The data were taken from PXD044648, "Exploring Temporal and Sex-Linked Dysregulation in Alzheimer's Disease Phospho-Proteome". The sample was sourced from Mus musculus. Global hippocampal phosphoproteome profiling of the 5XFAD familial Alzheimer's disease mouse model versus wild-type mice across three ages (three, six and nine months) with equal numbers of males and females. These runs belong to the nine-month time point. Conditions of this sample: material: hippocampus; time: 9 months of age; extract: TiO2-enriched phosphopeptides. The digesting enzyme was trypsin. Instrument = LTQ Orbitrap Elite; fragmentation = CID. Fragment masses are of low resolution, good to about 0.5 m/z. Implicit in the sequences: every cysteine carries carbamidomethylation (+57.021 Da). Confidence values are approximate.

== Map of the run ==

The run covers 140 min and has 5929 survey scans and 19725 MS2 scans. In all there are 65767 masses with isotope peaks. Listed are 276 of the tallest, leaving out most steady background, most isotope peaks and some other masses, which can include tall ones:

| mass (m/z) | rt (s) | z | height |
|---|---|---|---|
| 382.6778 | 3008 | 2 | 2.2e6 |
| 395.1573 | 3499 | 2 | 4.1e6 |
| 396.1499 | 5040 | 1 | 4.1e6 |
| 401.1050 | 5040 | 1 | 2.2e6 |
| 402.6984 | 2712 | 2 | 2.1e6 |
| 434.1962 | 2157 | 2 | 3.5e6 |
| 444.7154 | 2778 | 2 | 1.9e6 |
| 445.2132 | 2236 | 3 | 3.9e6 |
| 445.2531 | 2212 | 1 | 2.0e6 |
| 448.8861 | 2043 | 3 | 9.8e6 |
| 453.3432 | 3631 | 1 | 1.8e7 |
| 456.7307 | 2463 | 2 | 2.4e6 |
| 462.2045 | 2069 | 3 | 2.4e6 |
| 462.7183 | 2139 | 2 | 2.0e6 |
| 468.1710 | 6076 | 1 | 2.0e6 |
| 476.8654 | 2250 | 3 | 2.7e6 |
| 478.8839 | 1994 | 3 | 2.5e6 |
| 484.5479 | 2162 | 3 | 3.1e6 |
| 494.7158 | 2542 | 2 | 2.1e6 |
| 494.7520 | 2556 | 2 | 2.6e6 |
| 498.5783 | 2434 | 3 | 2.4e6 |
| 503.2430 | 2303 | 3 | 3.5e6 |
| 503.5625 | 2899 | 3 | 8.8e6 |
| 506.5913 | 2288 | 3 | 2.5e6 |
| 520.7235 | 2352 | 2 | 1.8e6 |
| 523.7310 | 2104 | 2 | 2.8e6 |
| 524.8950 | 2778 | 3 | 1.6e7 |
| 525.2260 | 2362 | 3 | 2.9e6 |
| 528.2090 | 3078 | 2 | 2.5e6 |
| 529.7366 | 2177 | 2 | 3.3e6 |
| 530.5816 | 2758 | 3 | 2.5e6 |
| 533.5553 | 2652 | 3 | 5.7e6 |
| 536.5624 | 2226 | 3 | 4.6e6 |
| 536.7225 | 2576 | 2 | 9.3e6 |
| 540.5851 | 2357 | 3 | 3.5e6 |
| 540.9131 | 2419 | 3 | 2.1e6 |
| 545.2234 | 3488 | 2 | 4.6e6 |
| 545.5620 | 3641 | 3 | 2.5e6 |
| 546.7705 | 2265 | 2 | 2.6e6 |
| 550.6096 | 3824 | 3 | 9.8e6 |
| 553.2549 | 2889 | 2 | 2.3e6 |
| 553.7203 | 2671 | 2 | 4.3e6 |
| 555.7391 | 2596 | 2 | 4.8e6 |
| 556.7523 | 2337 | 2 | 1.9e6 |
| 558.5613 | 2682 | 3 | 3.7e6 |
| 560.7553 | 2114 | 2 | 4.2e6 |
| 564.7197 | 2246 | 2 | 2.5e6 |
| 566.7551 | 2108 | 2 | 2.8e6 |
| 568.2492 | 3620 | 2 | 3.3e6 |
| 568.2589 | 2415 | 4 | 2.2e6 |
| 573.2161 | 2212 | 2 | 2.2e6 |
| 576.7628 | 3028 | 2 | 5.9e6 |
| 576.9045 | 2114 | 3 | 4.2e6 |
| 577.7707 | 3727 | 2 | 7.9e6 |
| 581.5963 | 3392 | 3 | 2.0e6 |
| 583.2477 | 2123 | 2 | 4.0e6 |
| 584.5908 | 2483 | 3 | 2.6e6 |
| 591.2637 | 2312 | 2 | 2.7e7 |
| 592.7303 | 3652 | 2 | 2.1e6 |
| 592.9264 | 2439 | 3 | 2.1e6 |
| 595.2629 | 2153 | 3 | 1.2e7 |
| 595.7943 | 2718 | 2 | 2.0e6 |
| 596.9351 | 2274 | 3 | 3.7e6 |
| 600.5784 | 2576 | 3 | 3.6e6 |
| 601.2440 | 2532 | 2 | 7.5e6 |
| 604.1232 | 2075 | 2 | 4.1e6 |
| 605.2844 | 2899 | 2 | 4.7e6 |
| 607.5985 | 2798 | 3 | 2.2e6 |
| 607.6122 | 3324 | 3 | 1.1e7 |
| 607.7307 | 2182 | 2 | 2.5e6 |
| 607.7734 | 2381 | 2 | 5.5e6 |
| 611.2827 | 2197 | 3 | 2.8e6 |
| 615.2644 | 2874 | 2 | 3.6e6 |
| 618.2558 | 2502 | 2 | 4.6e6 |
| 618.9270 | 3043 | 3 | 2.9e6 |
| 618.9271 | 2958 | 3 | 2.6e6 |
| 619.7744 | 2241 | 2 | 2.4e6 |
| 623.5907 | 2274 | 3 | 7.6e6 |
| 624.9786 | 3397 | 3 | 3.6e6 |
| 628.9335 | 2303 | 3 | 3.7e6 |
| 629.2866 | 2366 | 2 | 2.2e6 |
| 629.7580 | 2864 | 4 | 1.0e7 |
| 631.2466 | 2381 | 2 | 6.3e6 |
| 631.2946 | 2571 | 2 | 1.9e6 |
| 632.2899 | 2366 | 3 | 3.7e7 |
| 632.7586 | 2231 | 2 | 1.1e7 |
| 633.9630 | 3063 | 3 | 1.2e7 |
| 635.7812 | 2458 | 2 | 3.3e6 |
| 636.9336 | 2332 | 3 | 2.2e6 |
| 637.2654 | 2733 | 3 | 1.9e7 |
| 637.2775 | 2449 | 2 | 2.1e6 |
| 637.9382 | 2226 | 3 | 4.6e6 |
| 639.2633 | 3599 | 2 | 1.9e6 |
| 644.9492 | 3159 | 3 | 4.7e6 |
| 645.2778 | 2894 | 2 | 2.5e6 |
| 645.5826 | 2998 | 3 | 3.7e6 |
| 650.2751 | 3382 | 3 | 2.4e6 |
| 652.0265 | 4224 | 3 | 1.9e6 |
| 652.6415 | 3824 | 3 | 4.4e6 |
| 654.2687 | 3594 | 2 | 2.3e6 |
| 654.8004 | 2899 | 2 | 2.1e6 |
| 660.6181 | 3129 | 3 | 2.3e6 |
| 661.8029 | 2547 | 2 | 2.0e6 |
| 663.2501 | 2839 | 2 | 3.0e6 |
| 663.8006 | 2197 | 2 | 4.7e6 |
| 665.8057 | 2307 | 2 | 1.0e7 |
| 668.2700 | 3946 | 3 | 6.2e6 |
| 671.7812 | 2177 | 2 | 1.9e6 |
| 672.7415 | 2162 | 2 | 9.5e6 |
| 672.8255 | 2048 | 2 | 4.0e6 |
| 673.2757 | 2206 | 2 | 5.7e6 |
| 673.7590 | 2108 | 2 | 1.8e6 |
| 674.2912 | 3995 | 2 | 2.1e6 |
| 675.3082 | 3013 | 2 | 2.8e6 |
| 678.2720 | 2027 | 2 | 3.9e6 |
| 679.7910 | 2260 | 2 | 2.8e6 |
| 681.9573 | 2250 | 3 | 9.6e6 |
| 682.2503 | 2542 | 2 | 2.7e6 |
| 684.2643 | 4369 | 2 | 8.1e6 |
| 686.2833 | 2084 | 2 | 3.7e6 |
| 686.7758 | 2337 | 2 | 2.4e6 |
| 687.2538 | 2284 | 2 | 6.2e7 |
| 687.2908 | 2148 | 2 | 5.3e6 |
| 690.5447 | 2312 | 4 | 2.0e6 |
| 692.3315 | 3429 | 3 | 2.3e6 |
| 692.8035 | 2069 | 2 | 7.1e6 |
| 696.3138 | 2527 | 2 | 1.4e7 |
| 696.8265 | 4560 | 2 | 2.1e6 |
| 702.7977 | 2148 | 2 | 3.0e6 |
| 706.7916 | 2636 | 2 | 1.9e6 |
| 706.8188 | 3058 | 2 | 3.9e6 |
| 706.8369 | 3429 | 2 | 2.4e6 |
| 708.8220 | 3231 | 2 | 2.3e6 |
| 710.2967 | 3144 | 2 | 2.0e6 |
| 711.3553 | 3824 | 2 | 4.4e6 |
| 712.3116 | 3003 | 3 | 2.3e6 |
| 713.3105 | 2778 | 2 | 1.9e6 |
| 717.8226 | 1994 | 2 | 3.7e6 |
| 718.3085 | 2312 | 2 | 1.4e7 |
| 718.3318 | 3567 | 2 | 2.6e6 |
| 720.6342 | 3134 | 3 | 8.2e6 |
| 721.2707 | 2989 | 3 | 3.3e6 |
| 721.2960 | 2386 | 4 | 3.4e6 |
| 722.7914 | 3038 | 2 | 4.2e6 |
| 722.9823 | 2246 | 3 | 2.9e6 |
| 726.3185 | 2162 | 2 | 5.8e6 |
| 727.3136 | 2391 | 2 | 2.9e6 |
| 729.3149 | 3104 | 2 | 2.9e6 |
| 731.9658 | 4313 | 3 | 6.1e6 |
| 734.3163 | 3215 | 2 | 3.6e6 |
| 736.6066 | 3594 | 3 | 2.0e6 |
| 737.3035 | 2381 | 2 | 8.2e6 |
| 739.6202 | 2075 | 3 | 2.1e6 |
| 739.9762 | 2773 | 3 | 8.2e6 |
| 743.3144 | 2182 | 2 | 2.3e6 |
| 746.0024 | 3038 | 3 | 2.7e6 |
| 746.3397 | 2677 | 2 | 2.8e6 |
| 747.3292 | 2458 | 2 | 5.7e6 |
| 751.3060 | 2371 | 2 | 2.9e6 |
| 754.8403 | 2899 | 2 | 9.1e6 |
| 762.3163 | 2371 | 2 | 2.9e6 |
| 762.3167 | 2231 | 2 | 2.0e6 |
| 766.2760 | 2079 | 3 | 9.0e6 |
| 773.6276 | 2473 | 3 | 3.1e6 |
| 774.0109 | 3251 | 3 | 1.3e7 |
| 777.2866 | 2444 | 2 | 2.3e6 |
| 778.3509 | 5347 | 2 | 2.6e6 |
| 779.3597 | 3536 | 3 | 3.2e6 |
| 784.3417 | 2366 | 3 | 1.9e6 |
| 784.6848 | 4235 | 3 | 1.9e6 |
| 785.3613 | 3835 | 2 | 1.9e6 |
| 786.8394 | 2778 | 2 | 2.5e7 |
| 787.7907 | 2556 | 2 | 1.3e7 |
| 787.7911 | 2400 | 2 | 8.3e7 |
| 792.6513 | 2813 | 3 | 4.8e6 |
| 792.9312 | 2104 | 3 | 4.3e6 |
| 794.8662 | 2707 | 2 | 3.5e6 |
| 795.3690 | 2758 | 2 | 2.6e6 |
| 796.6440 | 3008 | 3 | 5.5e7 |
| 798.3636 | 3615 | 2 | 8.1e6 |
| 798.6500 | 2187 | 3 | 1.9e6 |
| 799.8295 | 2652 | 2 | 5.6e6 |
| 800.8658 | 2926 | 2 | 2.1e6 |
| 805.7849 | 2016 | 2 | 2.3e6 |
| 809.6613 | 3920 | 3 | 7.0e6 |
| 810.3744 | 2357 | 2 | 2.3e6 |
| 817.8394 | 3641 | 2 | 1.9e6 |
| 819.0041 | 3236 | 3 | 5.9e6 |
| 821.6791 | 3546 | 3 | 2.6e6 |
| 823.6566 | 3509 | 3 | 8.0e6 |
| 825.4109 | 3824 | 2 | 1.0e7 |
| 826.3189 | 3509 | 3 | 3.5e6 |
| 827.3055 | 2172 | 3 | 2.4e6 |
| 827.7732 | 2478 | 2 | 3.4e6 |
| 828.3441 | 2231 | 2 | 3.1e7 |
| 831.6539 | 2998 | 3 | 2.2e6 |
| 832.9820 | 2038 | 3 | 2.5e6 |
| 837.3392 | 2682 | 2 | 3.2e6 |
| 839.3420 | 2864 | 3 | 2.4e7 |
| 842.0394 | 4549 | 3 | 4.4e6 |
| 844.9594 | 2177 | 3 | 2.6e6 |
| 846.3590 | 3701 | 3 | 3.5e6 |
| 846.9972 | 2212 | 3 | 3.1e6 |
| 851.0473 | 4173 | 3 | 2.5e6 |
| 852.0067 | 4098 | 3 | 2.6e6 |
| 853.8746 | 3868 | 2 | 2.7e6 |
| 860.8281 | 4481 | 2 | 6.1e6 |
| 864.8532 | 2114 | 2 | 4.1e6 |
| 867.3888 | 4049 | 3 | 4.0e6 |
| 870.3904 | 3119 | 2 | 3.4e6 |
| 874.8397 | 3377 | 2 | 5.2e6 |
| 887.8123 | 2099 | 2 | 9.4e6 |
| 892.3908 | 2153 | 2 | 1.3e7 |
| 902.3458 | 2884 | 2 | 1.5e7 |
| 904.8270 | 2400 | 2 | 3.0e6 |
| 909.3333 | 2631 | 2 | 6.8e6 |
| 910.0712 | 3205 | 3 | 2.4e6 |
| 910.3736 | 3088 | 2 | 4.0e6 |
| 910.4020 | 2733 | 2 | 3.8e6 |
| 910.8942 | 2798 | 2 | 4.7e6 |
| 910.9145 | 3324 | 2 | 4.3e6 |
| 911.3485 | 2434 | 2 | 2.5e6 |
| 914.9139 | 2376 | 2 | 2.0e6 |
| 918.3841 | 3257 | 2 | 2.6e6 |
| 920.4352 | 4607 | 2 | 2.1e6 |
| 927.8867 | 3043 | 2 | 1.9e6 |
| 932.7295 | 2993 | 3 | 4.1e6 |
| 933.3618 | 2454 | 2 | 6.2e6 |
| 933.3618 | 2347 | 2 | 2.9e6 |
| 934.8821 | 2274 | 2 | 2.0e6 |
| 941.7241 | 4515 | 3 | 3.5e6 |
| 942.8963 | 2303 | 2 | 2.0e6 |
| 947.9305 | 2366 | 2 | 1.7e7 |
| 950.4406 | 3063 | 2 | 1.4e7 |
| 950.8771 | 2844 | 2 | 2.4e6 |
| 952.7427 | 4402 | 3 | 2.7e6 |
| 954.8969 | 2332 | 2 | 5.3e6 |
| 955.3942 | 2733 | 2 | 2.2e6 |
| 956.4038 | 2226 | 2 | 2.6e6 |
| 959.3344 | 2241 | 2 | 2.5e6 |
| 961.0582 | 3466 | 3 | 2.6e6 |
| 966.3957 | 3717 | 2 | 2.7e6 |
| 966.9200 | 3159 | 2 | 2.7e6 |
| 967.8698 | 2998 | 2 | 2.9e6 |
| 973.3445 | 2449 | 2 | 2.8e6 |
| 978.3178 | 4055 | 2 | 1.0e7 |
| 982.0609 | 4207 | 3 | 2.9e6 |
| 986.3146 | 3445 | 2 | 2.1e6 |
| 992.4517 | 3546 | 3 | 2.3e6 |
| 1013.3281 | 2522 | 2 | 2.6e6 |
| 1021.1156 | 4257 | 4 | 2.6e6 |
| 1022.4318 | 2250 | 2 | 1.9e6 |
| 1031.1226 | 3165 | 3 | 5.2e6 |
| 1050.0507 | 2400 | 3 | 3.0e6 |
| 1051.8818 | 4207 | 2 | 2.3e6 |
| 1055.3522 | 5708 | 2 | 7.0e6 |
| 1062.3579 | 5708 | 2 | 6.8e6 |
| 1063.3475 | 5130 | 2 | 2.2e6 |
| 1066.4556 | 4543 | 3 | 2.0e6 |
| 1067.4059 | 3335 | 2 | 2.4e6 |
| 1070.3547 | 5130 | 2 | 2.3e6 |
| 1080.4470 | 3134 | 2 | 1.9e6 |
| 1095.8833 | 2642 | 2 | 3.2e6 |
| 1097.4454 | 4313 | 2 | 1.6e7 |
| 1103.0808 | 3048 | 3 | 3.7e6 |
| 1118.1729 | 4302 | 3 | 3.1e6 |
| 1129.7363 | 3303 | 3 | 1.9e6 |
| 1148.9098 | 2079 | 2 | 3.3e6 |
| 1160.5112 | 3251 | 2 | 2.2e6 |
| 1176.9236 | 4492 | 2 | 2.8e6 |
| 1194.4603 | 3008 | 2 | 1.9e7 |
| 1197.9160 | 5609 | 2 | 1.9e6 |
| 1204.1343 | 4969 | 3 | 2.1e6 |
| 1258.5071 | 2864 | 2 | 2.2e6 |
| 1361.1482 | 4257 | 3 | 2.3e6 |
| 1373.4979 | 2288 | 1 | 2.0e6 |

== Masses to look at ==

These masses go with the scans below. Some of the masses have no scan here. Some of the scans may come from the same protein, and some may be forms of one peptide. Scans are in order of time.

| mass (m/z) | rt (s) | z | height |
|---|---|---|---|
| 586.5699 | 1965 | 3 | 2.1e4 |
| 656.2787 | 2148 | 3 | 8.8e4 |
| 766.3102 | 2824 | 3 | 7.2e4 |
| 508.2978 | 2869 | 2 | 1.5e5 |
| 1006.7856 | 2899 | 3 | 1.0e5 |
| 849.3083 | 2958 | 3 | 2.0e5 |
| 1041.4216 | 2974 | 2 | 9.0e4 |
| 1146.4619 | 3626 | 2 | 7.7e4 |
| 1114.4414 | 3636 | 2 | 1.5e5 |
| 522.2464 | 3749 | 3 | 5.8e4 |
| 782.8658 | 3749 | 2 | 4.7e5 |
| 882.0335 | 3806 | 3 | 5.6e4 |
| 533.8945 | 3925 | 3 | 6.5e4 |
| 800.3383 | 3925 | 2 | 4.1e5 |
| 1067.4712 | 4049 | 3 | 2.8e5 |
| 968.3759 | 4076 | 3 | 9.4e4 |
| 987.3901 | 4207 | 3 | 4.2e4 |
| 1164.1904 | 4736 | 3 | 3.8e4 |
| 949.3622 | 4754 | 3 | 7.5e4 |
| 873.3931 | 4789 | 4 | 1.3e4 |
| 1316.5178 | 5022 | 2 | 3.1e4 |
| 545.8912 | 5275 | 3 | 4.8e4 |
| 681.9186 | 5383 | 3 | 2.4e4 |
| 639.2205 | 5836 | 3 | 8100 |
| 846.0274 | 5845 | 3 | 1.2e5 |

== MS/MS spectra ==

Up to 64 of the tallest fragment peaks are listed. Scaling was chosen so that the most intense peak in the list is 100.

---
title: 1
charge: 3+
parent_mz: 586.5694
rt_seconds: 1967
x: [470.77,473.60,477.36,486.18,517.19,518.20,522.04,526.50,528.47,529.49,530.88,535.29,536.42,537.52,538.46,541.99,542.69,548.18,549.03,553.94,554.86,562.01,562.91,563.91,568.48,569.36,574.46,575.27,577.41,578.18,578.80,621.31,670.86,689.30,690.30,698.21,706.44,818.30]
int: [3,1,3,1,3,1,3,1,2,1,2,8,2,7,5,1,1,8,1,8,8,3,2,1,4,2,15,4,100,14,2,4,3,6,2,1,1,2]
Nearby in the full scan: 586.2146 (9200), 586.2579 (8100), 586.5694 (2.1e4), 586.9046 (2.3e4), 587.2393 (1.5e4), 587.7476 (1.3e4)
Labelled peaks:
m/z 470.77: b8(2+)
m/z 517.19: y5
m/z 518.20: y5+i
m/z 530.88: y10(2+)
m/z 535.29: b9(2+)
m/z 554.86: b10-H2O(2+)
m/z 689.30: y7
m/z 690.30: y7+i
m/z 818.30: y8
Ranking:
#1 RSS[Phospho]SAENQEGDPGTDK | 0.30
#2 RS[Phospho]SSAENQEGDPGTDK | 0.30
#3 RSSS[Phospho]AENQEGDPGTDK | 0.30
Same sequence; the site is what is uncertain.

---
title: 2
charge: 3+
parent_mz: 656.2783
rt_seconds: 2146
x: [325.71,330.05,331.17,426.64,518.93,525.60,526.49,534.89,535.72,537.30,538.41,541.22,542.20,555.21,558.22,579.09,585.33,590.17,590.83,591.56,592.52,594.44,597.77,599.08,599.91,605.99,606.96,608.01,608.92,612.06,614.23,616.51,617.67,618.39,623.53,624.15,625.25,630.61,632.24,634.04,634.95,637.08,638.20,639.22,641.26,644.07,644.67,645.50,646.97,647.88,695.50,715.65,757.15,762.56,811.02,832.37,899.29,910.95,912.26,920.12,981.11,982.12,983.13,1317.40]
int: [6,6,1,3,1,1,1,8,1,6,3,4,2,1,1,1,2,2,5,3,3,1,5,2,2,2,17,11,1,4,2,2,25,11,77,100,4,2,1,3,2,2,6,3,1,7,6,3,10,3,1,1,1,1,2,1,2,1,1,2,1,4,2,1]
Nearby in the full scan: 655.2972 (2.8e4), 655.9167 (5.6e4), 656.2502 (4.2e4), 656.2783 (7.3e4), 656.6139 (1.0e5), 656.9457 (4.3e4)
Labelled peaks:
m/z 325.71: y5(2+)
m/z 426.64: y7(2+)
m/z 534.89: y9(2+)
m/z 537.30: y4
m/z 538.41: y4+i
m/z 623.53: prec-H3PO4(3+)
m/z 899.29: b9
Ranking:
#1 GSSDGRGS[Phospho]DSESDLPHRK | 0.55
#2 GSS[Phospho]DGRGSDSESDLPHRK | 0.25
#3 GS[Phospho]SDGRGSDSESDLPHRK | 0.10
#4 GSSDGRGSDS[Phospho]ESDLPHRK | 0.05
Same sequence; the site is what is uncertain.

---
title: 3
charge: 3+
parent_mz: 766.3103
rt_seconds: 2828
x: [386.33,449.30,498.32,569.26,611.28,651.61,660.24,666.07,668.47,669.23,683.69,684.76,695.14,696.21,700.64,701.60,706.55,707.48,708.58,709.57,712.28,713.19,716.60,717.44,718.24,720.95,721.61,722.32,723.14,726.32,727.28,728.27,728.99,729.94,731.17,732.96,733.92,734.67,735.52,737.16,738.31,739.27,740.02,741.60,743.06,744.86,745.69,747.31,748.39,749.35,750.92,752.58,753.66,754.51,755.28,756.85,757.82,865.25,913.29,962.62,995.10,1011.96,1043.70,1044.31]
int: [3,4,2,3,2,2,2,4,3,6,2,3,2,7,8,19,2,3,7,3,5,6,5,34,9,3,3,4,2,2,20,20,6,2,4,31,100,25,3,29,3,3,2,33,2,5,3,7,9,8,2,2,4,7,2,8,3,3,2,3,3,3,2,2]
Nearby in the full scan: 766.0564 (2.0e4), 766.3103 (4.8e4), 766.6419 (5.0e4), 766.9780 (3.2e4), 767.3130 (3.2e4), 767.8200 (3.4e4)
Labelled peaks:
m/z 733.92: prec-H3PO4(3+)
m/z 962.62: b18-H3PO4(2+)
Ranking:
#1 LPSSSS[Phospho]EM[Oxidation]GSQDGS[Phospho]PLRETR | 0.25
#2 LPS[Phospho]SSSEM[Oxidation]GSQDGS[Phospho]PLRETR | 0.25
#3 LPSS[Phospho]SSEM[Oxidation]GSQDGS[Phospho]PLRETR | 0.15
#4 LPSSS[Phospho]SEM[Oxidation]GSQDGS[Phospho]PLRETR | 0.10
Same sequence; the site is what is uncertain.

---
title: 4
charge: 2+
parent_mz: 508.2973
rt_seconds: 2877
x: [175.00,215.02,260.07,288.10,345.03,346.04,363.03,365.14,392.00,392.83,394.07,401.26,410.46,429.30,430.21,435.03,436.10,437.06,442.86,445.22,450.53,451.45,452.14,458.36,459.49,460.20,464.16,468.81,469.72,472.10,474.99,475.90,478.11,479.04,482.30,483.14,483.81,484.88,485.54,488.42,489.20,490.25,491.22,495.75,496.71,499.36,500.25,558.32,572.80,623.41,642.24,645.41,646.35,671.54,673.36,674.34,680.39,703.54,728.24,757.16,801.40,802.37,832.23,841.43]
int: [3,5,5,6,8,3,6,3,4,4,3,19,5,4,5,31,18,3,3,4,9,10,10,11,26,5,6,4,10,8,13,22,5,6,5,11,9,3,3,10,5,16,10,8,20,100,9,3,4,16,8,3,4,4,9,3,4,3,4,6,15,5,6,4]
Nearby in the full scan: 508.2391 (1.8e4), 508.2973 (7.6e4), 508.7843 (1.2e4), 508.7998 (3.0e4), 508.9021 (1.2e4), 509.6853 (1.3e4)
Labelled peaks:
m/z 175.00: y1
m/z 215.02: b2
m/z 288.10: y2
m/z 401.26: y3
m/z 430.21: b4
m/z 472.10: y4
m/z 499.36: prec-H2O(2+)
m/z 673.36: y6
m/z 674.34: y6+i
m/z 728.24: b7
m/z 801.40: y7
m/z 802.37: y7+i
m/z 841.43: b8
Ranking:
#1 ITQSNAILR | 0.90

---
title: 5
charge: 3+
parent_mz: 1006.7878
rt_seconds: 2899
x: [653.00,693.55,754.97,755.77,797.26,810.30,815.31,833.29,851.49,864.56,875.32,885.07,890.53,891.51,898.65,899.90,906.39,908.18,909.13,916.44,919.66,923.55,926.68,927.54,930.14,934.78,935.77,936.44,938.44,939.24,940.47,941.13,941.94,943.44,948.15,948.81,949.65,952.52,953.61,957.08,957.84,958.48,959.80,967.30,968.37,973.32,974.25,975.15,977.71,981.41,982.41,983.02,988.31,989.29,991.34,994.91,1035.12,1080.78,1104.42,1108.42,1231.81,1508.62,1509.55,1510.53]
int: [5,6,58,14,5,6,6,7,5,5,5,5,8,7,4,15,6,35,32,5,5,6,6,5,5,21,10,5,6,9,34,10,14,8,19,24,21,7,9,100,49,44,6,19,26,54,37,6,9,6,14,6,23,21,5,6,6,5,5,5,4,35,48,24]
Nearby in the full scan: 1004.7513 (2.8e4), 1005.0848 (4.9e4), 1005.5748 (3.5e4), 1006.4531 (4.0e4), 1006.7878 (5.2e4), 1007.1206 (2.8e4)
Labelled peaks:
m/z 693.55: y12(2+)
m/z 851.49: b15-H3PO4(2+)
m/z 899.90: b16-H3PO4(2+)
m/z 936.44: y17-H3PO4(2+)
m/z 941.94: y16(2+)
m/z 948.81: b16(2+)
Ranking:
#1 VCLEVSSCLSLCGS[Phospho]S[Phospho]PFSVAKETVLK via the M+1 peak | 0.20
#2 VCLEVSSCLSLCGSS[Phospho]PFSVAKET[Phospho]VLK via the M+1 peak | 0.15
#3 VCLEVSSCLSLCGSS[Phospho]PFS[Phospho]VAKETVLK via the M+1 peak | 0.05
Same sequence; the site is what is uncertain.

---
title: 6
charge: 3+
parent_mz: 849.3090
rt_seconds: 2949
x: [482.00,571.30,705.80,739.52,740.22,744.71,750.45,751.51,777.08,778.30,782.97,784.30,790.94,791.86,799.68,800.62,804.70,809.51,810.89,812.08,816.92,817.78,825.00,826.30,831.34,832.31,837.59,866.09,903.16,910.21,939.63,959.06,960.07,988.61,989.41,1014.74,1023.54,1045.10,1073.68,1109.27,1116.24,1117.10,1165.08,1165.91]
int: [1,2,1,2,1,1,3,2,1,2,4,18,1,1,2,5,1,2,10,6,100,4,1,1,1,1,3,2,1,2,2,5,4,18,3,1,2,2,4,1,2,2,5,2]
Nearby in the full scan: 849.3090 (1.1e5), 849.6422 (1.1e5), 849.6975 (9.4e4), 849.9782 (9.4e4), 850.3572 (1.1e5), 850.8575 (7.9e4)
Labelled peaks:
m/z 816.92: prec-H3PO4(3+)
m/z 866.09: y14(2+)
m/z 959.06: y16(2+)
m/z 1023.54: y17(2+)
Ranking:
#1 FS[Phospho]GEEGEIEDDES[Phospho]GTENREEK | 0.65
#2 FS[Phospho]GEEGEIEDDESGT[Phospho]ENREEK | 0.25
Same sequence; the site is what is uncertain.

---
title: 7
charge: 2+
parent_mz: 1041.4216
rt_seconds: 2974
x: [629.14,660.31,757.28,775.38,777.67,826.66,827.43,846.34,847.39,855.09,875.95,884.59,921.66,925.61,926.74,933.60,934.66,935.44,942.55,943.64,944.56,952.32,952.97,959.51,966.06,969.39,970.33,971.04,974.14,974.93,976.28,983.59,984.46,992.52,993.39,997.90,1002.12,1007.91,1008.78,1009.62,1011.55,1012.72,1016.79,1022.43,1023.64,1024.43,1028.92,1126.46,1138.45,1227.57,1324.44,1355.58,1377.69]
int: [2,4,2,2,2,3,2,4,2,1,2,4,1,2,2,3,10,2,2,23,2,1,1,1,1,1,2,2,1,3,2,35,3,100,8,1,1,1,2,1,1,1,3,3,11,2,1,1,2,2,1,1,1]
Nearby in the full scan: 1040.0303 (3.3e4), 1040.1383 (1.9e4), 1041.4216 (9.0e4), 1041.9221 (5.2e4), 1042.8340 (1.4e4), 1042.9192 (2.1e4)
Labelled peaks:
m/z 629.14: b6-H3PO4
m/z 660.31: y5
m/z 757.28: b7-H3PO4
m/z 846.34: y7
m/z 847.39: y7+i
m/z 875.95: y14(2+)
m/z 884.59: y15-H3PO4(2+)
m/z 933.60: y15(2+)
m/z 992.52: prec-H3PO4(2+)
m/z 1138.45: b10-H3PO4
m/z 1227.57: y10
Ranking:
#1 TDDVS[Phospho]EKTS[Phospho]LADQEEVR | 0.85
#2 TDDVS[Phospho]EKT[Phospho]SLADQEEVR | 0.10
Same sequence; the site is what is uncertain.

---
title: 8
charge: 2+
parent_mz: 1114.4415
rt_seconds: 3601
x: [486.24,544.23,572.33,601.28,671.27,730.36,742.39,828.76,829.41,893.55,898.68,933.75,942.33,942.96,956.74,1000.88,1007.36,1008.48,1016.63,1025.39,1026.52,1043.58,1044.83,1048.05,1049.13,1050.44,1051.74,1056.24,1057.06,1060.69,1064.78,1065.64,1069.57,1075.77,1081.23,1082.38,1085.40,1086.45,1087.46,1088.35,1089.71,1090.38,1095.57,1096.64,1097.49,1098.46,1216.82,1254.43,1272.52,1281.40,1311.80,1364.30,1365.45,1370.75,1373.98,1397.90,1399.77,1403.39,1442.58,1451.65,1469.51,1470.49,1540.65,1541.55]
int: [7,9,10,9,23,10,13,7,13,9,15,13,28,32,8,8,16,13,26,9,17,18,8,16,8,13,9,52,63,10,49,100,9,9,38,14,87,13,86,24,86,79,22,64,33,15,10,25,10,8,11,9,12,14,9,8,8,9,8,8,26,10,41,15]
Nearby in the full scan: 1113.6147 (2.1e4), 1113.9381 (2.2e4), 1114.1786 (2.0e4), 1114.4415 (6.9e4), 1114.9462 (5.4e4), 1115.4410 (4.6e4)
Labelled peaks:
m/z 486.24: y5
m/z 544.23: y10(2+)
m/z 572.33: b5-NH3
m/z 601.28: y6
m/z 671.27: b6-NH3
m/z 730.36: y7
m/z 742.39: b7-NH3
m/z 829.41: b8-NH3
m/z 893.55: y8 or y17-H3PO4(2+)
m/z 942.33: y17(2+)
m/z 1043.58: b10-H3PO4
m/z 1050.44: y19(2+)
m/z 1065.64: prec-H3PO4(2+)
m/z 1087.46: y10
m/z 1088.35: y10+i
m/z 1254.43: y11
m/z 1365.45: y12-NH3
m/z 1442.58: y14-H3PO4
m/z 1451.65: y13-H2O
m/z 1469.51: y13
m/z 1470.49: y13+i
m/z 1540.65: y14
Ranking:
#1 QSEPFVASQS[Phospho]PPYEDGSADH | 0.99

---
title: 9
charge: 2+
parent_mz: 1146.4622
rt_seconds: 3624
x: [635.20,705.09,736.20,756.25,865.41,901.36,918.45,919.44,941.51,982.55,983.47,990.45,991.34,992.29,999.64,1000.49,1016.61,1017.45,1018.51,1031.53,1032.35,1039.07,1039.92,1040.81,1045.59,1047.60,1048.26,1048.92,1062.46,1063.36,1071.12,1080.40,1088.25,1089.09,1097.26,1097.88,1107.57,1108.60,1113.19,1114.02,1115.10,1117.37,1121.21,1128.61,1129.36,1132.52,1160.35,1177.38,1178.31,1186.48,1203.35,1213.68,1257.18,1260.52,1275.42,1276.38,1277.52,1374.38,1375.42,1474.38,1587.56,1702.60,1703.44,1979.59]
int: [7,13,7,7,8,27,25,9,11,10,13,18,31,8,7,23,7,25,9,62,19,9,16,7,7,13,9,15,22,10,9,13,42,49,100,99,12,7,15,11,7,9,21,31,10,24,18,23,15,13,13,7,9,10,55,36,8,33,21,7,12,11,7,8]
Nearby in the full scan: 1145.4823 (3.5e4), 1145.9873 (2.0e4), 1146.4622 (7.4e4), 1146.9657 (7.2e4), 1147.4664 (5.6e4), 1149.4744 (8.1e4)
Labelled peaks:
m/z 635.20: y5
m/z 736.20: y6
m/z 865.41: y7
m/z 901.36: b8-NH3
m/z 918.45: b8
m/z 919.44: b8+i
m/z 941.51: y17-H3PO4(2+)
m/z 990.45: y17(2+)
m/z 991.34: y9-H3PO4
m/z 992.29: y9-H3PO4+i
m/z 999.64: b9-H2O
m/z 1000.49: b9-NH3
m/z 1017.45: b9
m/z 1018.51: b9+i
m/z 1032.35: y8
m/z 1039.92: y18(2+)
m/z 1062.46: y10-H3PO4
m/z 1063.36: y10-H3PO4+i
m/z 1080.40: y19-H2O(2+)
m/z 1097.26: prec-H3PO4(2+)
m/z 1132.52: b10
m/z 1160.35: y10
m/z 1177.38: y11-H3PO4
m/z 1178.31: y11-H3PO4+i
m/z 1186.48: b11-NH3
m/z 1260.52: b12
m/z 1275.42: y11
m/z 1276.38: y11+i
m/z 1374.38: y12
m/z 1375.42: y12+i
m/z 1587.56: y14
m/z 1702.60: y15
m/z 1703.44: y15+i
m/z 1979.59: y17
Ranking:
#1 NVVNYDNVVDAGS[Phospho]ETDEEDK | 0.90
#2 NVVNYDNVVDAGSET[Phospho]DEEDK | 0.05
Same sequence; the site is what is uncertain.

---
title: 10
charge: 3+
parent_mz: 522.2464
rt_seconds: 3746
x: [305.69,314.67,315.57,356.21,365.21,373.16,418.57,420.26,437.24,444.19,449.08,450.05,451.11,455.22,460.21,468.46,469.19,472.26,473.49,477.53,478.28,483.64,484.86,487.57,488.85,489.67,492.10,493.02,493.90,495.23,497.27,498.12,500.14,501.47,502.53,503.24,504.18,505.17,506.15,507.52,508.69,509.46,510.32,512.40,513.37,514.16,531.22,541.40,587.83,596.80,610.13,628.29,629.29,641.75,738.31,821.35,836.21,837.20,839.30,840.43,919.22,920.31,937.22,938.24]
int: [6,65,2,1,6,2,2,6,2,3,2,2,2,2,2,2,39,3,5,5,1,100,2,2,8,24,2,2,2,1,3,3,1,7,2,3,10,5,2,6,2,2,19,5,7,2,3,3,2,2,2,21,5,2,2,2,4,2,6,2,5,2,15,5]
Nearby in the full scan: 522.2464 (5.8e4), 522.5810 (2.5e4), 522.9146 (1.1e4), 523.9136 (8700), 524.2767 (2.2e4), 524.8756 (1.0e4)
Labelled peaks:
m/z 314.67: y6(2+)
m/z 365.21: y7(2+)
m/z 373.16: y3
m/z 420.26: b8-H3PO4(2+)
m/z 444.19: y4
m/z 469.19: b8(2+)
m/z 489.67: prec-H3PO4(3+)
m/z 512.40: b10-H3PO4(2+)
m/z 531.22: y5
m/z 628.29: y6
m/z 629.29: y6+i
m/z 836.21: b7
m/z 837.20: b7+i
m/z 839.30: b8-H3PO4
m/z 840.43: b8-H3PO4+i
m/z 937.22: b8
m/z 938.24: b8+i
Ranking:
#1 S[Phospho]PAEEELTPSAVVR | 0.90

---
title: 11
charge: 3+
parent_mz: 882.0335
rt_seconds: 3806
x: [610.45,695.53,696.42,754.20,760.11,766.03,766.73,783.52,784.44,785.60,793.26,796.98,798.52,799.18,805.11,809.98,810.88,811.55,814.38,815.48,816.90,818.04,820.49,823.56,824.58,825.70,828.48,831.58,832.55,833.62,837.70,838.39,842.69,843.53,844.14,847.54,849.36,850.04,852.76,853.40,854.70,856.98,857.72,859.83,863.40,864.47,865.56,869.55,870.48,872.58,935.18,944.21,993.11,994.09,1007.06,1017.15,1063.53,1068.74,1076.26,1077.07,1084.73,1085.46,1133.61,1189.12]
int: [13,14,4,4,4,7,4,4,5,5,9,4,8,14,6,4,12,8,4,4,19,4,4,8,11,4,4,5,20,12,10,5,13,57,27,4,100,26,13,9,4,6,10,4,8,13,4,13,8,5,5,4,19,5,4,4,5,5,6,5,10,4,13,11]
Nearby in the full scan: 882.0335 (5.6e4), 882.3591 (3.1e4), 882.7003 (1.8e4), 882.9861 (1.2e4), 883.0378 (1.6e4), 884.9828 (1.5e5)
Labelled peaks:
m/z 695.53: y12(2+)
m/z 844.14: b7
m/z 849.36: prec-H3PO4(3+)
m/z 853.40: y7
m/z 993.11: y17(2+)
m/z 1063.53: y9
m/z 1084.73: y19-H3PO4(2+)
m/z 1085.46: b19-H3PO4(2+)
m/z 1133.61: y19(2+)
Ranking:
#1 SYQNS[Phospho]PSS[Phospho]EDGIRPLPEYSTEK | 0.40
#2 SYQNS[Phospho]PS[Phospho]SEDGIRPLPEYSTEK | 0.35
Same sequence; the site is what is uncertain.

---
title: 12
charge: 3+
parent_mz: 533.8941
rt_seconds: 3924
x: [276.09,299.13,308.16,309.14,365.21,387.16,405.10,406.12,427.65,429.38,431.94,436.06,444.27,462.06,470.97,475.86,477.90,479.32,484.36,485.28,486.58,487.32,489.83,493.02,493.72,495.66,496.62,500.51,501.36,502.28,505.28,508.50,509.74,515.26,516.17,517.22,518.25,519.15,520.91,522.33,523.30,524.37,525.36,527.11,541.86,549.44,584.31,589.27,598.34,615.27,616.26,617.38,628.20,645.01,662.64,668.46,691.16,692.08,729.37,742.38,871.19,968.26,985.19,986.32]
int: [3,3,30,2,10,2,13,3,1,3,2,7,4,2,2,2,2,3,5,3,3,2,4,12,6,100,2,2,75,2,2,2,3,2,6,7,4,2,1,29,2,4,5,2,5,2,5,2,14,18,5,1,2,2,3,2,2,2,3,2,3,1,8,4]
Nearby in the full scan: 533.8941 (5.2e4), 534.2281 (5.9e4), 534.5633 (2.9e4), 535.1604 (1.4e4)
Labelled peaks:
m/z 276.09: y2
m/z 308.16: y5(2+)
m/z 365.21: y6(2+)
m/z 405.10: y3
m/z 406.12: y3+i
m/z 436.06: b7(2+)
m/z 444.27: b8-H3PO4(2+)
m/z 486.58: y8(2+)
m/z 493.02: b8(2+) or b9-H3PO4(2+)
m/z 501.36: prec-H3PO4(3+)
m/z 598.34: b10(2+) or y5-NH3
m/z 615.27: y5
m/z 616.26: y5+i
m/z 662.64: b11(2+)
m/z 668.46: y11(2+)
m/z 729.37: y6
m/z 871.19: b7
m/z 985.19: b8
m/z 986.32: b8+i
Ranking:
#1 S[Phospho]PDFTNENPLETR | 0.99

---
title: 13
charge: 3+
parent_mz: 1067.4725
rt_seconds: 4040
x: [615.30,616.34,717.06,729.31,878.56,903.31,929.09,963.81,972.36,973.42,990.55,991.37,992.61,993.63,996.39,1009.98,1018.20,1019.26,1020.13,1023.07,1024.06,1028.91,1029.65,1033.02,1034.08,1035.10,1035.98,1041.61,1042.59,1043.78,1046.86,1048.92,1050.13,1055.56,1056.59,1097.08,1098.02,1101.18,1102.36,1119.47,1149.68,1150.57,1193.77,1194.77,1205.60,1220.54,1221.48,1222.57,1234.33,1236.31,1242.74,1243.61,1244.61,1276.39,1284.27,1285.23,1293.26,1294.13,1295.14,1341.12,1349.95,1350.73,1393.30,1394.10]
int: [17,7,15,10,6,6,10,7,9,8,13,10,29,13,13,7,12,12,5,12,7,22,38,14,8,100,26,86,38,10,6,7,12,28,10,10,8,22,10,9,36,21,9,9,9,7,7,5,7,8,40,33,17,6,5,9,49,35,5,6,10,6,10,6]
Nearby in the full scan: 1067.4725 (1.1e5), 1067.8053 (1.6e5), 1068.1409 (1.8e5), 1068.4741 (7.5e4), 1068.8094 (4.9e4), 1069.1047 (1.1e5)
Labelled peaks:
m/z 615.30: y5
m/z 717.06: y12(2+) or b7
m/z 729.31: y6
m/z 878.56: y14(2+)
m/z 903.31: b9
m/z 929.09: y15(2+)
m/z 972.36: y8
m/z 990.55: b10
m/z 991.37: b10+i
m/z 992.61: y17-H3PO4(2+) or y16(2+)
m/z 996.39: y26(3+)
m/z 1035.10: prec-H3PO4(3+)
m/z 1041.61: y17(2+)
m/z 1055.56: b19-H2O(2+) or y9-H2O
m/z 1097.08: y18-H2O(2+)
m/z 1119.47: b11
m/z 1149.68: y19(2+)
m/z 1193.77: y21-H3PO4(2+)
m/z 1220.54: y10
m/z 1242.74: y21(2+)
m/z 1293.26: y22(2+) or b24-H3PO4(2+)
m/z 1349.95: y23(2+) or b25-H3PO4(2+)
m/z 1393.30: y24(2+)
Ranking:
#1 VDNSSLTGESEPQTRS[Phospho]PDFTNENPLETR | 0.80
#2 VDNSSLTGESEPQTRSPDFT[Phospho]NENPLETR | 0.10
#3 VDNSSLTGESEPQT[Phospho]RSPDFTNENPLETR | 0.05
Same sequence; the site is what is uncertain.

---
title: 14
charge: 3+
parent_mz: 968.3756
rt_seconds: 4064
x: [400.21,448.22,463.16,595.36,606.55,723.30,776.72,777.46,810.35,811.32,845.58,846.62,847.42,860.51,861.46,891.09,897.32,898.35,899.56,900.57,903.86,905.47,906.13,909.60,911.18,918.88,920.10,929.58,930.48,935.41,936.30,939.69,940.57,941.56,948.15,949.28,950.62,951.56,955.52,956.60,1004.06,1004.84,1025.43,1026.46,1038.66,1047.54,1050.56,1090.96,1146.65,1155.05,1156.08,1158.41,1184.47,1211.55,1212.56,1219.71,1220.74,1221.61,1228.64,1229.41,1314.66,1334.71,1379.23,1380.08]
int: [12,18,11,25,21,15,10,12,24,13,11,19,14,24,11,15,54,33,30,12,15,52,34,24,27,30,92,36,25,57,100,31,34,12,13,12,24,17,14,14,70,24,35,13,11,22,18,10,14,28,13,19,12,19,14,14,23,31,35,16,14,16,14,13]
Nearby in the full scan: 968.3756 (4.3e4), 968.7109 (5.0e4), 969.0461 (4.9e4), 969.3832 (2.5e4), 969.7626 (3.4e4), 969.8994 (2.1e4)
Labelled peaks:
m/z 448.22: y4
m/z 463.16: b4
m/z 595.36: y5
m/z 606.55: y10(2+)
m/z 723.30: y6
m/z 776.72: y13(2+)
m/z 810.35: y7
m/z 811.32: y7+i
m/z 860.51: y14(2+)
m/z 891.09: b15-H3PO4(2+)
m/z 897.32: y8
m/z 898.35: y8+i
m/z 920.10: y16-H3PO4(2+)
m/z 935.41: prec-H3PO4(3+)
m/z 939.69: b15(2+)
m/z 940.57: y15(2+)
m/z 1004.06: b16(2+)
m/z 1025.43: y9
m/z 1026.46: y9+i
m/z 1047.54: b17(2+)
m/z 1050.56: y17(2+)
m/z 1090.96: b18(2+)
m/z 1155.05: b19(2+)
m/z 1184.47: b10
m/z 1211.55: y10
m/z 1212.56: y10+i
m/z 1228.64: b20(2+)
m/z 1314.66: b22(2+)
m/z 1379.23: b23(2+)
Ranking:
#1 HVPEPEDYGCS[Phospho]PDEWQSSQFGDEK | 0.98

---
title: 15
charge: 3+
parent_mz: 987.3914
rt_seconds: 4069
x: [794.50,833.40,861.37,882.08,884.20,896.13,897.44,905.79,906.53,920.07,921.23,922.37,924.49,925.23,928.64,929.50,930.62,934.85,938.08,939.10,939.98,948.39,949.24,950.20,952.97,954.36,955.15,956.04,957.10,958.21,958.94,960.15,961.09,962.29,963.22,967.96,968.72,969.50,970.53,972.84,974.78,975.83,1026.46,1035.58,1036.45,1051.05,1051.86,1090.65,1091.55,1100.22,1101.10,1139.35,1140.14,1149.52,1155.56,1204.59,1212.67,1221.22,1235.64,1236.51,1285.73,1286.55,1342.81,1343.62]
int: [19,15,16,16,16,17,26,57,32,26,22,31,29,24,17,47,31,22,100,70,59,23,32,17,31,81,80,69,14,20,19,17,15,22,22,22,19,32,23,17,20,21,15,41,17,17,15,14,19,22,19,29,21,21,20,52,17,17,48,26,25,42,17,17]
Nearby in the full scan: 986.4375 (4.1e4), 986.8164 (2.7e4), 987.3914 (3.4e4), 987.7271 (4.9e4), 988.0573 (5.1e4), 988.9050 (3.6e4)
Labelled peaks:
m/z 861.37: b8
m/z 897.44: y8
m/z 1221.22: y20(2+)
m/z 1285.73: b22(2+) or y21(2+)
Ranking:
#1 GHVPEPEDYGCS[Phospho]PDEWQSSQFGDEK | 0.20
#2 GHVPEPEDYGCSPDEWQSS[Phospho]QFGDEK | 0.05
Same sequence; the site is what is uncertain.

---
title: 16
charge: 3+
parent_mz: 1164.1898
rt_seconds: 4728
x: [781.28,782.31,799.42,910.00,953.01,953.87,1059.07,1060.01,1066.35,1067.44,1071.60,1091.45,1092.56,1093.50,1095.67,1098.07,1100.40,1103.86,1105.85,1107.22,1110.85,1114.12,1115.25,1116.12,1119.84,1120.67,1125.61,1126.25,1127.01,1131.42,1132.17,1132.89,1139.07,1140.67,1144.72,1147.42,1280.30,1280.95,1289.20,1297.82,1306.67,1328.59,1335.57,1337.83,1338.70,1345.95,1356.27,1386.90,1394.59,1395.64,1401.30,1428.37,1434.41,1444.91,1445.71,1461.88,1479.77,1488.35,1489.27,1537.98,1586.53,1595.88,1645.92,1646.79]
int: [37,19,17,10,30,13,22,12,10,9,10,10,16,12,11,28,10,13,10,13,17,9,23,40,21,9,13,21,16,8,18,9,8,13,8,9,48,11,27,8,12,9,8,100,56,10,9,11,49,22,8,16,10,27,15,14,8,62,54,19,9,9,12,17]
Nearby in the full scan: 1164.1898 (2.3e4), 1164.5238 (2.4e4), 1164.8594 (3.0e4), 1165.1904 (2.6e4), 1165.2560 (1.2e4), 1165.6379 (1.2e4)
Labelled peaks:
m/z 781.28: y7
m/z 782.31: y7+i
m/z 799.42: b8-H2O
m/z 953.01: y17(2+)
m/z 1059.07: y19(2+)
m/z 1091.45: y9
m/z 1092.56: b22(2+)
m/z 1280.30: y24(2+)
m/z 1306.67: b26-H3PO4(2+)
m/z 1337.83: y25(2+)
m/z 1394.59: y12
m/z 1395.64: y12+i
m/z 1444.91: y27(2+)
m/z 1488.35: y28(2+)
m/z 1537.98: y29(2+)
m/z 1645.92: y31(2+)
Ranking:
#1 TVTDVSTIDGNAAELVSGRPLSDTT[Phospho]EPSS[Phospho]PEGK | 0.20
#2 TVTDVSTIDGNAAELVSGRPLSDT[Phospho]TEPSS[Phospho]PEGK | 0.20
#3 TVTDVSTIDGNAAELVSGRPLS[Phospho]DTTEPSS[Phospho]PEGK | 0.15
#4 TVTDVSTIDGNAAELVS[Phospho]GRPLSDTTEPSS[Phospho]PEGK | 0.15
Same sequence; the site is what is uncertain.

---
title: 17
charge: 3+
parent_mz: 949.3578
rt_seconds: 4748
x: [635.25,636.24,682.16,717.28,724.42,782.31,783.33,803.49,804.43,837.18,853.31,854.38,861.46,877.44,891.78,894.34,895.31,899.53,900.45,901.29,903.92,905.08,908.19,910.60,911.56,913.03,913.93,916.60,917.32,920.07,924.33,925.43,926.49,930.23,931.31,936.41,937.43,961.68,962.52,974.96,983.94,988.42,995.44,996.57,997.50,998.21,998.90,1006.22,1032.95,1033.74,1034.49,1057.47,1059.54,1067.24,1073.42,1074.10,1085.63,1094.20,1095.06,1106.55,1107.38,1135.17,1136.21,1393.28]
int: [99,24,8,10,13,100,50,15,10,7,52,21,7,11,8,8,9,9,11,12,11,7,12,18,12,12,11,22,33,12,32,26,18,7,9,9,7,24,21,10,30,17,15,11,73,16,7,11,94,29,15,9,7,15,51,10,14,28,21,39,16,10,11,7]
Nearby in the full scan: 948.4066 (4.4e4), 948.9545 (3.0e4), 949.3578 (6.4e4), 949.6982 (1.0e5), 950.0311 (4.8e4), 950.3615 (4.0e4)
Labelled peaks:
m/z 635.25: y5
m/z 636.24: y5+i
m/z 782.31: y6
m/z 783.33: y6+i
m/z 837.18: b8-H3PO4
m/z 853.31: y7
m/z 854.38: y7+i
m/z 877.44: b16-H3PO4(2+)
m/z 908.19: b9-H3PO4
m/z 913.03: b17-H3PO4(2+)
m/z 924.33: y8
m/z 961.68: b17(2+)
m/z 983.94: b19-H3PO4(2+)
m/z 995.44: y9
m/z 996.57: y9+i
m/z 997.50: b18(2+)
m/z 1006.22: b9
m/z 1032.95: b19(2+)
m/z 1057.47: b20-H3PO4(2+)
m/z 1106.55: b20(2+)
m/z 1135.17: b10
m/z 1393.28: b12
Ranking:
#1 AQNS[Phospho]TDS[Phospho]AAEEEEEAEAAAFPEAYR | 0.40
#2 AQNS[Phospho]T[Phospho]DSAAEEEEEAEAAAFPEAYR | 0.30
#3 AQNST[Phospho]DS[Phospho]AAEEEEEAEAAAFPEAYR | 0.20
Same sequence; the site is what is uncertain.

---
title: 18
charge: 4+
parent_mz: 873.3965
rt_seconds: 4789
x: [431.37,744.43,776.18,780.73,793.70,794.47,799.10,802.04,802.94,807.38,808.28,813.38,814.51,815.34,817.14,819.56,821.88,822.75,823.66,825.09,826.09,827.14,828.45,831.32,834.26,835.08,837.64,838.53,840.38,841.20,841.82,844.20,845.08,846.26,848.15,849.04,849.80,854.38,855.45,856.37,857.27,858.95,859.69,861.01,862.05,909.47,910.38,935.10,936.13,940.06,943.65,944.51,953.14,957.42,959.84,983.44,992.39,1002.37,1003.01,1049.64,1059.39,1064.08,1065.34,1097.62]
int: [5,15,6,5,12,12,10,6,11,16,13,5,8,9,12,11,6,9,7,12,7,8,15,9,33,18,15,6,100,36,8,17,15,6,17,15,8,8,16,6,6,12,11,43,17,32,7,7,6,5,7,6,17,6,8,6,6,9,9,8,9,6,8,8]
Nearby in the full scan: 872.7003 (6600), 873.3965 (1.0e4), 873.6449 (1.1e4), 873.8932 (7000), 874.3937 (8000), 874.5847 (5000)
Labelled peaks:
m/z 431.37: y7(2+)
m/z 802.94: y14(2+)
m/z 837.64: b17(2+)
m/z 844.20: y7-NH3
m/z 909.47: y16(2+)
m/z 953.14: y17(2+)
m/z 1002.37: y18(2+)
m/z 1059.39: y19(2+)
Ranking:
#1 TVTDVSTIDGNAAELVSGRPLSDTTEPS[Phospho]S[Phospho]PEGK | 0.55
#2 TVTDVSTIDGNAAELVSGRPLS[Phospho]DTTEPSS[Phospho]PEGK | 0.10
#3 TVTDVSTIDGNAAELVS[Phospho]GRPLSDTTEPSS[Phospho]PEGK | 0.05
#4 TVTDVSTIDGNAAELVSGRPLSDTT[Phospho]EPSS[Phospho]PEGK | 0.05
Same sequence; the site is what is uncertain.

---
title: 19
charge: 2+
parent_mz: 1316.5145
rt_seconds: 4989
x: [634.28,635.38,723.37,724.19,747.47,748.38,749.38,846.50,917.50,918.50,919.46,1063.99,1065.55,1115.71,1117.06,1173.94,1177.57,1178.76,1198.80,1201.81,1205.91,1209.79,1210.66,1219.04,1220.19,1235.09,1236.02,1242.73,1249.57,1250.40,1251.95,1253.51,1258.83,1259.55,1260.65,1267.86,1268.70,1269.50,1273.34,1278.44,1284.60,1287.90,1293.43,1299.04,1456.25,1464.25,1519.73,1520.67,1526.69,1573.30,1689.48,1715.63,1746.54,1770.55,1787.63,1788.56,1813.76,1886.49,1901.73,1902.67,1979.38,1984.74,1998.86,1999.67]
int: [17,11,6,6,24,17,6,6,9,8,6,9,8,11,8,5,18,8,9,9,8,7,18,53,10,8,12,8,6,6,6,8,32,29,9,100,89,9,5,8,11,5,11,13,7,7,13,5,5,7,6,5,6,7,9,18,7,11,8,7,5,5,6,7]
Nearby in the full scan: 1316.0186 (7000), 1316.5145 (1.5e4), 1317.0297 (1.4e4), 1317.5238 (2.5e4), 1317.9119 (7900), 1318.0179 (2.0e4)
Labelled peaks:
m/z 634.28: y6
m/z 723.37: b6
m/z 747.47: y7
m/z 846.50: y8
m/z 917.50: y9
m/z 1177.57: y11
m/z 1178.76: y11+i
m/z 1235.09: y22(2+)
m/z 1267.86: prec-H3PO4(2+)
m/z 1715.63: b14
m/z 1787.63: b16-H3PO4
m/z 1998.86: b17
m/z 1999.67: b17+i
Ranking:
#1 YVEDTDGS[Phospho]S[Phospho]PEDLM[Oxidation]AVLTGAEEK | 0.75
#2 YVEDT[Phospho]DGSS[Phospho]PEDLM[Oxidation]AVLTGAEEK | 0.10
Same sequence; the site is what is uncertain.

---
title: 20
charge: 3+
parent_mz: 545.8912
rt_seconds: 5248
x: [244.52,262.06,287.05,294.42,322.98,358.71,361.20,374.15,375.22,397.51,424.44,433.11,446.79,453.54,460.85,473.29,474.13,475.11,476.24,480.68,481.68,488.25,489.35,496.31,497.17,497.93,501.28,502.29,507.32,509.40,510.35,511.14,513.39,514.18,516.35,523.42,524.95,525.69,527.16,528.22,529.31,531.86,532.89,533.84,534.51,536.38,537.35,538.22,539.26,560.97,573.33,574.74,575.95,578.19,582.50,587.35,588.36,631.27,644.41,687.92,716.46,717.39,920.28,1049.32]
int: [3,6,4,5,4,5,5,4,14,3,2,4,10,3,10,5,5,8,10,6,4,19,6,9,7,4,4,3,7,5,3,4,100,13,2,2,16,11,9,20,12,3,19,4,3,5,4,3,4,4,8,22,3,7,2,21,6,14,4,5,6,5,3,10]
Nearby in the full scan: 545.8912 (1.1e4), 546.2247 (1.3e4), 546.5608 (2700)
Labelled peaks:
m/z 262.06: y2
m/z 358.71: y6(2+)
m/z 375.22: y3
m/z 460.85: b7(2+)
m/z 476.24: b8-H3PO4(2+)
m/z 488.25: y4
m/z 489.35: y4+i
m/z 513.39: prec-H3PO4(3+)
m/z 524.95: b8(2+)
m/z 574.74: b9(2+)
m/z 578.19: b5-H3PO4
m/z 587.35: y5
m/z 588.36: y5+i
m/z 631.27: b10(2+)
m/z 716.46: y6
m/z 920.28: b7
m/z 1049.32: b8
Ranking:
#1 DS[Phospho]PES[Phospho]PFEVIIDK | 0.99

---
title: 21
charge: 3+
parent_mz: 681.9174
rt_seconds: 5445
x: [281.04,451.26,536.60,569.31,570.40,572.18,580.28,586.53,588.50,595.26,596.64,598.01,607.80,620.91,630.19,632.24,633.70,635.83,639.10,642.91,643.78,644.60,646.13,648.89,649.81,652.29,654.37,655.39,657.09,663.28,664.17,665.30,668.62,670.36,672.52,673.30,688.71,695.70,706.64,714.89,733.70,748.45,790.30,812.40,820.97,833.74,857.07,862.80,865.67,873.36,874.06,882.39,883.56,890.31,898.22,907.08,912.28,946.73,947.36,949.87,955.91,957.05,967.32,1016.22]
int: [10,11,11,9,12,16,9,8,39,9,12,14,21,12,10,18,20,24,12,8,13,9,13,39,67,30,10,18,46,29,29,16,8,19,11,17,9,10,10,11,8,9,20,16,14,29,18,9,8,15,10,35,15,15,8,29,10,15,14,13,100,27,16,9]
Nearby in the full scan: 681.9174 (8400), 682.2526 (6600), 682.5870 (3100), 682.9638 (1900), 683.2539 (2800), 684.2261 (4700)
Labelled peaks:
m/z 281.04: y2
m/z 451.26: y4
m/z 572.18: b9(2+)
m/z 648.89: prec-H3PO4(3+)
m/z 655.39: y6
m/z 748.45: b13-H3PO4(2+)
m/z 812.40: b6
m/z 882.39: b15(2+)
m/z 907.08: b16-H3PO4(2+)
m/z 955.91: b16(2+)
Ranking:
#1 KEES[Phospho]EESEDDMGFGLFD | 0.65
#2 KEESEES[Phospho]EDDMGFGLFD | 0.35
Same sequence; the site is what is uncertain.

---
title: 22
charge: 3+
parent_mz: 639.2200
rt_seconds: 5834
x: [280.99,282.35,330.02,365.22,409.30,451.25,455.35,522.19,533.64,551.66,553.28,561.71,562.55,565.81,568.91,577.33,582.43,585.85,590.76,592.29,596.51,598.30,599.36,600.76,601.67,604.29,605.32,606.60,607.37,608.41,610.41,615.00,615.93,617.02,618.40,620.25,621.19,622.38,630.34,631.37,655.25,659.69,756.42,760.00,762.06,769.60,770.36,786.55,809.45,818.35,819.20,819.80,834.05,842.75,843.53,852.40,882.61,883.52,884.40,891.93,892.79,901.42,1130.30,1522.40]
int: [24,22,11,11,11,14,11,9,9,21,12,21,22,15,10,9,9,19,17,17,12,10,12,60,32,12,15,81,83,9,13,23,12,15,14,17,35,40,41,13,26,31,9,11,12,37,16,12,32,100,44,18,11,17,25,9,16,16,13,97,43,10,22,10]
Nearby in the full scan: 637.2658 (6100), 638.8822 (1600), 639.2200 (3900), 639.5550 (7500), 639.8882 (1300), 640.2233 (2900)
Labelled peaks:
m/z 280.99: y2
m/z 451.25: y4
m/z 565.81: b9(2+)
m/z 582.43: b10-H3PO4(2+)
m/z 598.30: y5
m/z 604.29: b5
m/z 606.60: prec-H3PO4(3+)
m/z 622.38: b10-H2O(2+)
m/z 655.25: y6
m/z 659.69: b11(2+)
m/z 762.06: b13(2+)
m/z 769.60: b14-H3PO4(2+)
m/z 786.55: y7
m/z 809.45: b14-H2O(2+)
m/z 818.35: b14(2+)
m/z 842.75: b15-H3PO4(2+)
m/z 891.93: b15(2+)
m/z 901.42: y8
m/z 1130.30: b9
m/z 1522.40: b13
Ranking:
#1 EESEES[Phospho]EDDMGFGLFD | 0.40
#2 EESEES[Phospho]DEDMGFGLFD | 0.40
#3 EES[Phospho]EESEDDMGFGLFD | 0.05

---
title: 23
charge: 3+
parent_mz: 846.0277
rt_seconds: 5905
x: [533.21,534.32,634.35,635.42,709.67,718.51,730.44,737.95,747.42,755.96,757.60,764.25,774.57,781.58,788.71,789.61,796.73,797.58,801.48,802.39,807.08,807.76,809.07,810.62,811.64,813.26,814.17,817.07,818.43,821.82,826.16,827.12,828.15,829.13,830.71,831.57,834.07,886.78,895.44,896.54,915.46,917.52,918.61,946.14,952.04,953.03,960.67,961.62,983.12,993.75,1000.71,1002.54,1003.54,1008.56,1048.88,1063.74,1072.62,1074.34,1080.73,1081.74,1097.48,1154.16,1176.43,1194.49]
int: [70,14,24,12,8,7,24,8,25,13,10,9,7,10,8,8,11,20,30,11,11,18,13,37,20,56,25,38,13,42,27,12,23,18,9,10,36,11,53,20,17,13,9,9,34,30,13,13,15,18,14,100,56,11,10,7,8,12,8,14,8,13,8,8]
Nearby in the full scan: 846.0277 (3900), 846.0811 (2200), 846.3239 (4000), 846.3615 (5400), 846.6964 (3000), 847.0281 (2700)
Labelled peaks:
m/z 533.21: y5
m/z 534.32: y5+i
m/z 634.35: y6
m/z 635.42: y6+i
m/z 747.42: y7
m/z 810.62: b14(2+)
m/z 813.26: prec-H3PO4(3+)
m/z 895.44: b16(2+)
m/z 917.52: y9
m/z 918.61: y9+i
m/z 952.04: b17(2+)
m/z 1002.54: b18(2+)
Ranking:
#1 YVEDTDGSS[Phospho]PEDLMAVLTGAEEK | 0.55
#2 YVEDTDGS[Phospho]SPEDLMAVLTGAEEK | 0.25
#3 YVEDT[Phospho]DGSSPEDLMAVLTGAEEK | 0.05
Same sequence; the site is what is uncertain.

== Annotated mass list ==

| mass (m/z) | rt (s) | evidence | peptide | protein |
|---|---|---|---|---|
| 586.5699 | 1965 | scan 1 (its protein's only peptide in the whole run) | RSS[Phospho]SAENQEGDPGTDK (site uncertain) | Nsd2 (rests on one peptide) |
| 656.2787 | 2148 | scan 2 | GSSDGRGS[Phospho]DSESDLPHRK (site uncertain) | Limch1 |
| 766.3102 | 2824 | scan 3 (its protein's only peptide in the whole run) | LPSSSS[Phospho]EM[Oxidation]GSQDGS[Phospho]PLRETR (only a guess) | Ggt7, if the peptide is right (rests on one peptide) |
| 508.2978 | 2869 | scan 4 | ITQSNAILR | Gstm1 (or a close relative) |
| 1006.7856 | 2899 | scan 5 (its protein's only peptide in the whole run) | VCLEVSSCLSLCGS[Phospho]S[Phospho]PFSVAKETVLK via the M+1 peak (only a guess) | Tcp11l1, if the peptide is right (rests on one peptide) |
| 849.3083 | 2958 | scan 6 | FS[Phospho]GEEGEIEDDES[Phospho]GTENREEK (site uncertain) | Thrap3 |
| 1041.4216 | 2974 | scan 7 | TDDVS[Phospho]EKTS[Phospho]LADQEEVR (site uncertain) | Atp8a1 |
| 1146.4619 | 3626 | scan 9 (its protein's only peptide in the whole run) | NVVNYDNVVDAGS[Phospho]ETDEEDK (site uncertain) | Zeb2 (rests on one peptide) |
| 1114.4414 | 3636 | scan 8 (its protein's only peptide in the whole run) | QSEPFVASQS[Phospho]PPYEDGSADH | Kcnk1 (rests on one peptide) |
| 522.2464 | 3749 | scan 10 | S[Phospho]PAEEELTPSAVVR | Plekha6 |
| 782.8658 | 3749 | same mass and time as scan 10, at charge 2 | S[Phospho]PAEEELTPSAVVR | Plekha6 |
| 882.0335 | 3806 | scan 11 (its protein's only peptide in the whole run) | SYQNS[Phospho]PSS[Phospho]EDGIRPLPEYSTEK (only a guess) | Med1, if the peptide is right (rests on one peptide) |
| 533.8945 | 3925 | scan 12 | S[Phospho]PDFTNENPLETR | Atp1a1 |
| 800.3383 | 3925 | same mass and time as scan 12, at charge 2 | S[Phospho]PDFTNENPLETR | Atp1a1 |
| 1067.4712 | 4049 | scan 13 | VDNSSLTGESEPQTRS[Phospho]PDFTNENPLETR (site uncertain) | Atp1a1 |
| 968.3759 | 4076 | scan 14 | HVPEPEDYGCS[Phospho]PDEWQSSQFGDEK | Atp8a1 |
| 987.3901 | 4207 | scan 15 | GHVPEPEDYGCS[Phospho]PDEWQSSQFGDEK (only a guess) | Atp8a1, if the peptide is right |
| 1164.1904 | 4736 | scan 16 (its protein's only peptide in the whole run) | TVTDVSTIDGNAAELVSGRPLSDTT[Phospho]EPSS[Phospho]PEGK (only a guess) | Pakap, if the peptide is right (rests on one peptide) |
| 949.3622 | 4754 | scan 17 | AQNS[Phospho]TDS[Phospho]AAEEEEEAEAAAFPEAYR (site uncertain) | Begain |
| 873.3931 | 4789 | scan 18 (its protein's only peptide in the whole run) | TVTDVSTIDGNAAELVSGRPLSDTTEPS[Phospho]S[Phospho]PEGK (uncertain) | Pakap, if the peptide is right (rests on one peptide) |
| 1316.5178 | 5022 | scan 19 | YVEDTDGS[Phospho]S[Phospho]PEDLM[Oxidation]AVLTGAEEK (site uncertain) | Rtn3 |
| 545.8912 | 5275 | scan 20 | DS[Phospho]PES[Phospho]PFEVIIDK | Rtn3 |
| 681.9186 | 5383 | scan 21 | KEES[Phospho]EESEDDMGFGLFD (site uncertain) | Rplp1 |
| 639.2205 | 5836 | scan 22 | EESEES[Phospho]EDDMGFGLFD (only a guess) | Rplp1, if the peptide is right |
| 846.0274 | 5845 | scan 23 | YVEDTDGSS[Phospho]PEDLMAVLTGAEEK (site uncertain) | Rtn3 |

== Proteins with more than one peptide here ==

- Scans 7 and 14: 2 peptides of Phospholipid-transporting ATPase IA (Atp8a1, P70704). These scans cover residues 21-37 and 433-456 of its 1164 residues. Scan 15 may belong here too.
- Scans 12 and 13: 2 peptides of Sodium/potassium-transporting ATPase subunit alpha-1 (Atp1a1, Q8VDN2). These scans cover residues 213-240 of its 1023 residues.
- Scans 19, 20 and 23: 2 peptides of Reticulon-3 (Rtn3, Q9ES97). These scans cover residues 229-241 and 589-611 of its 964 residues.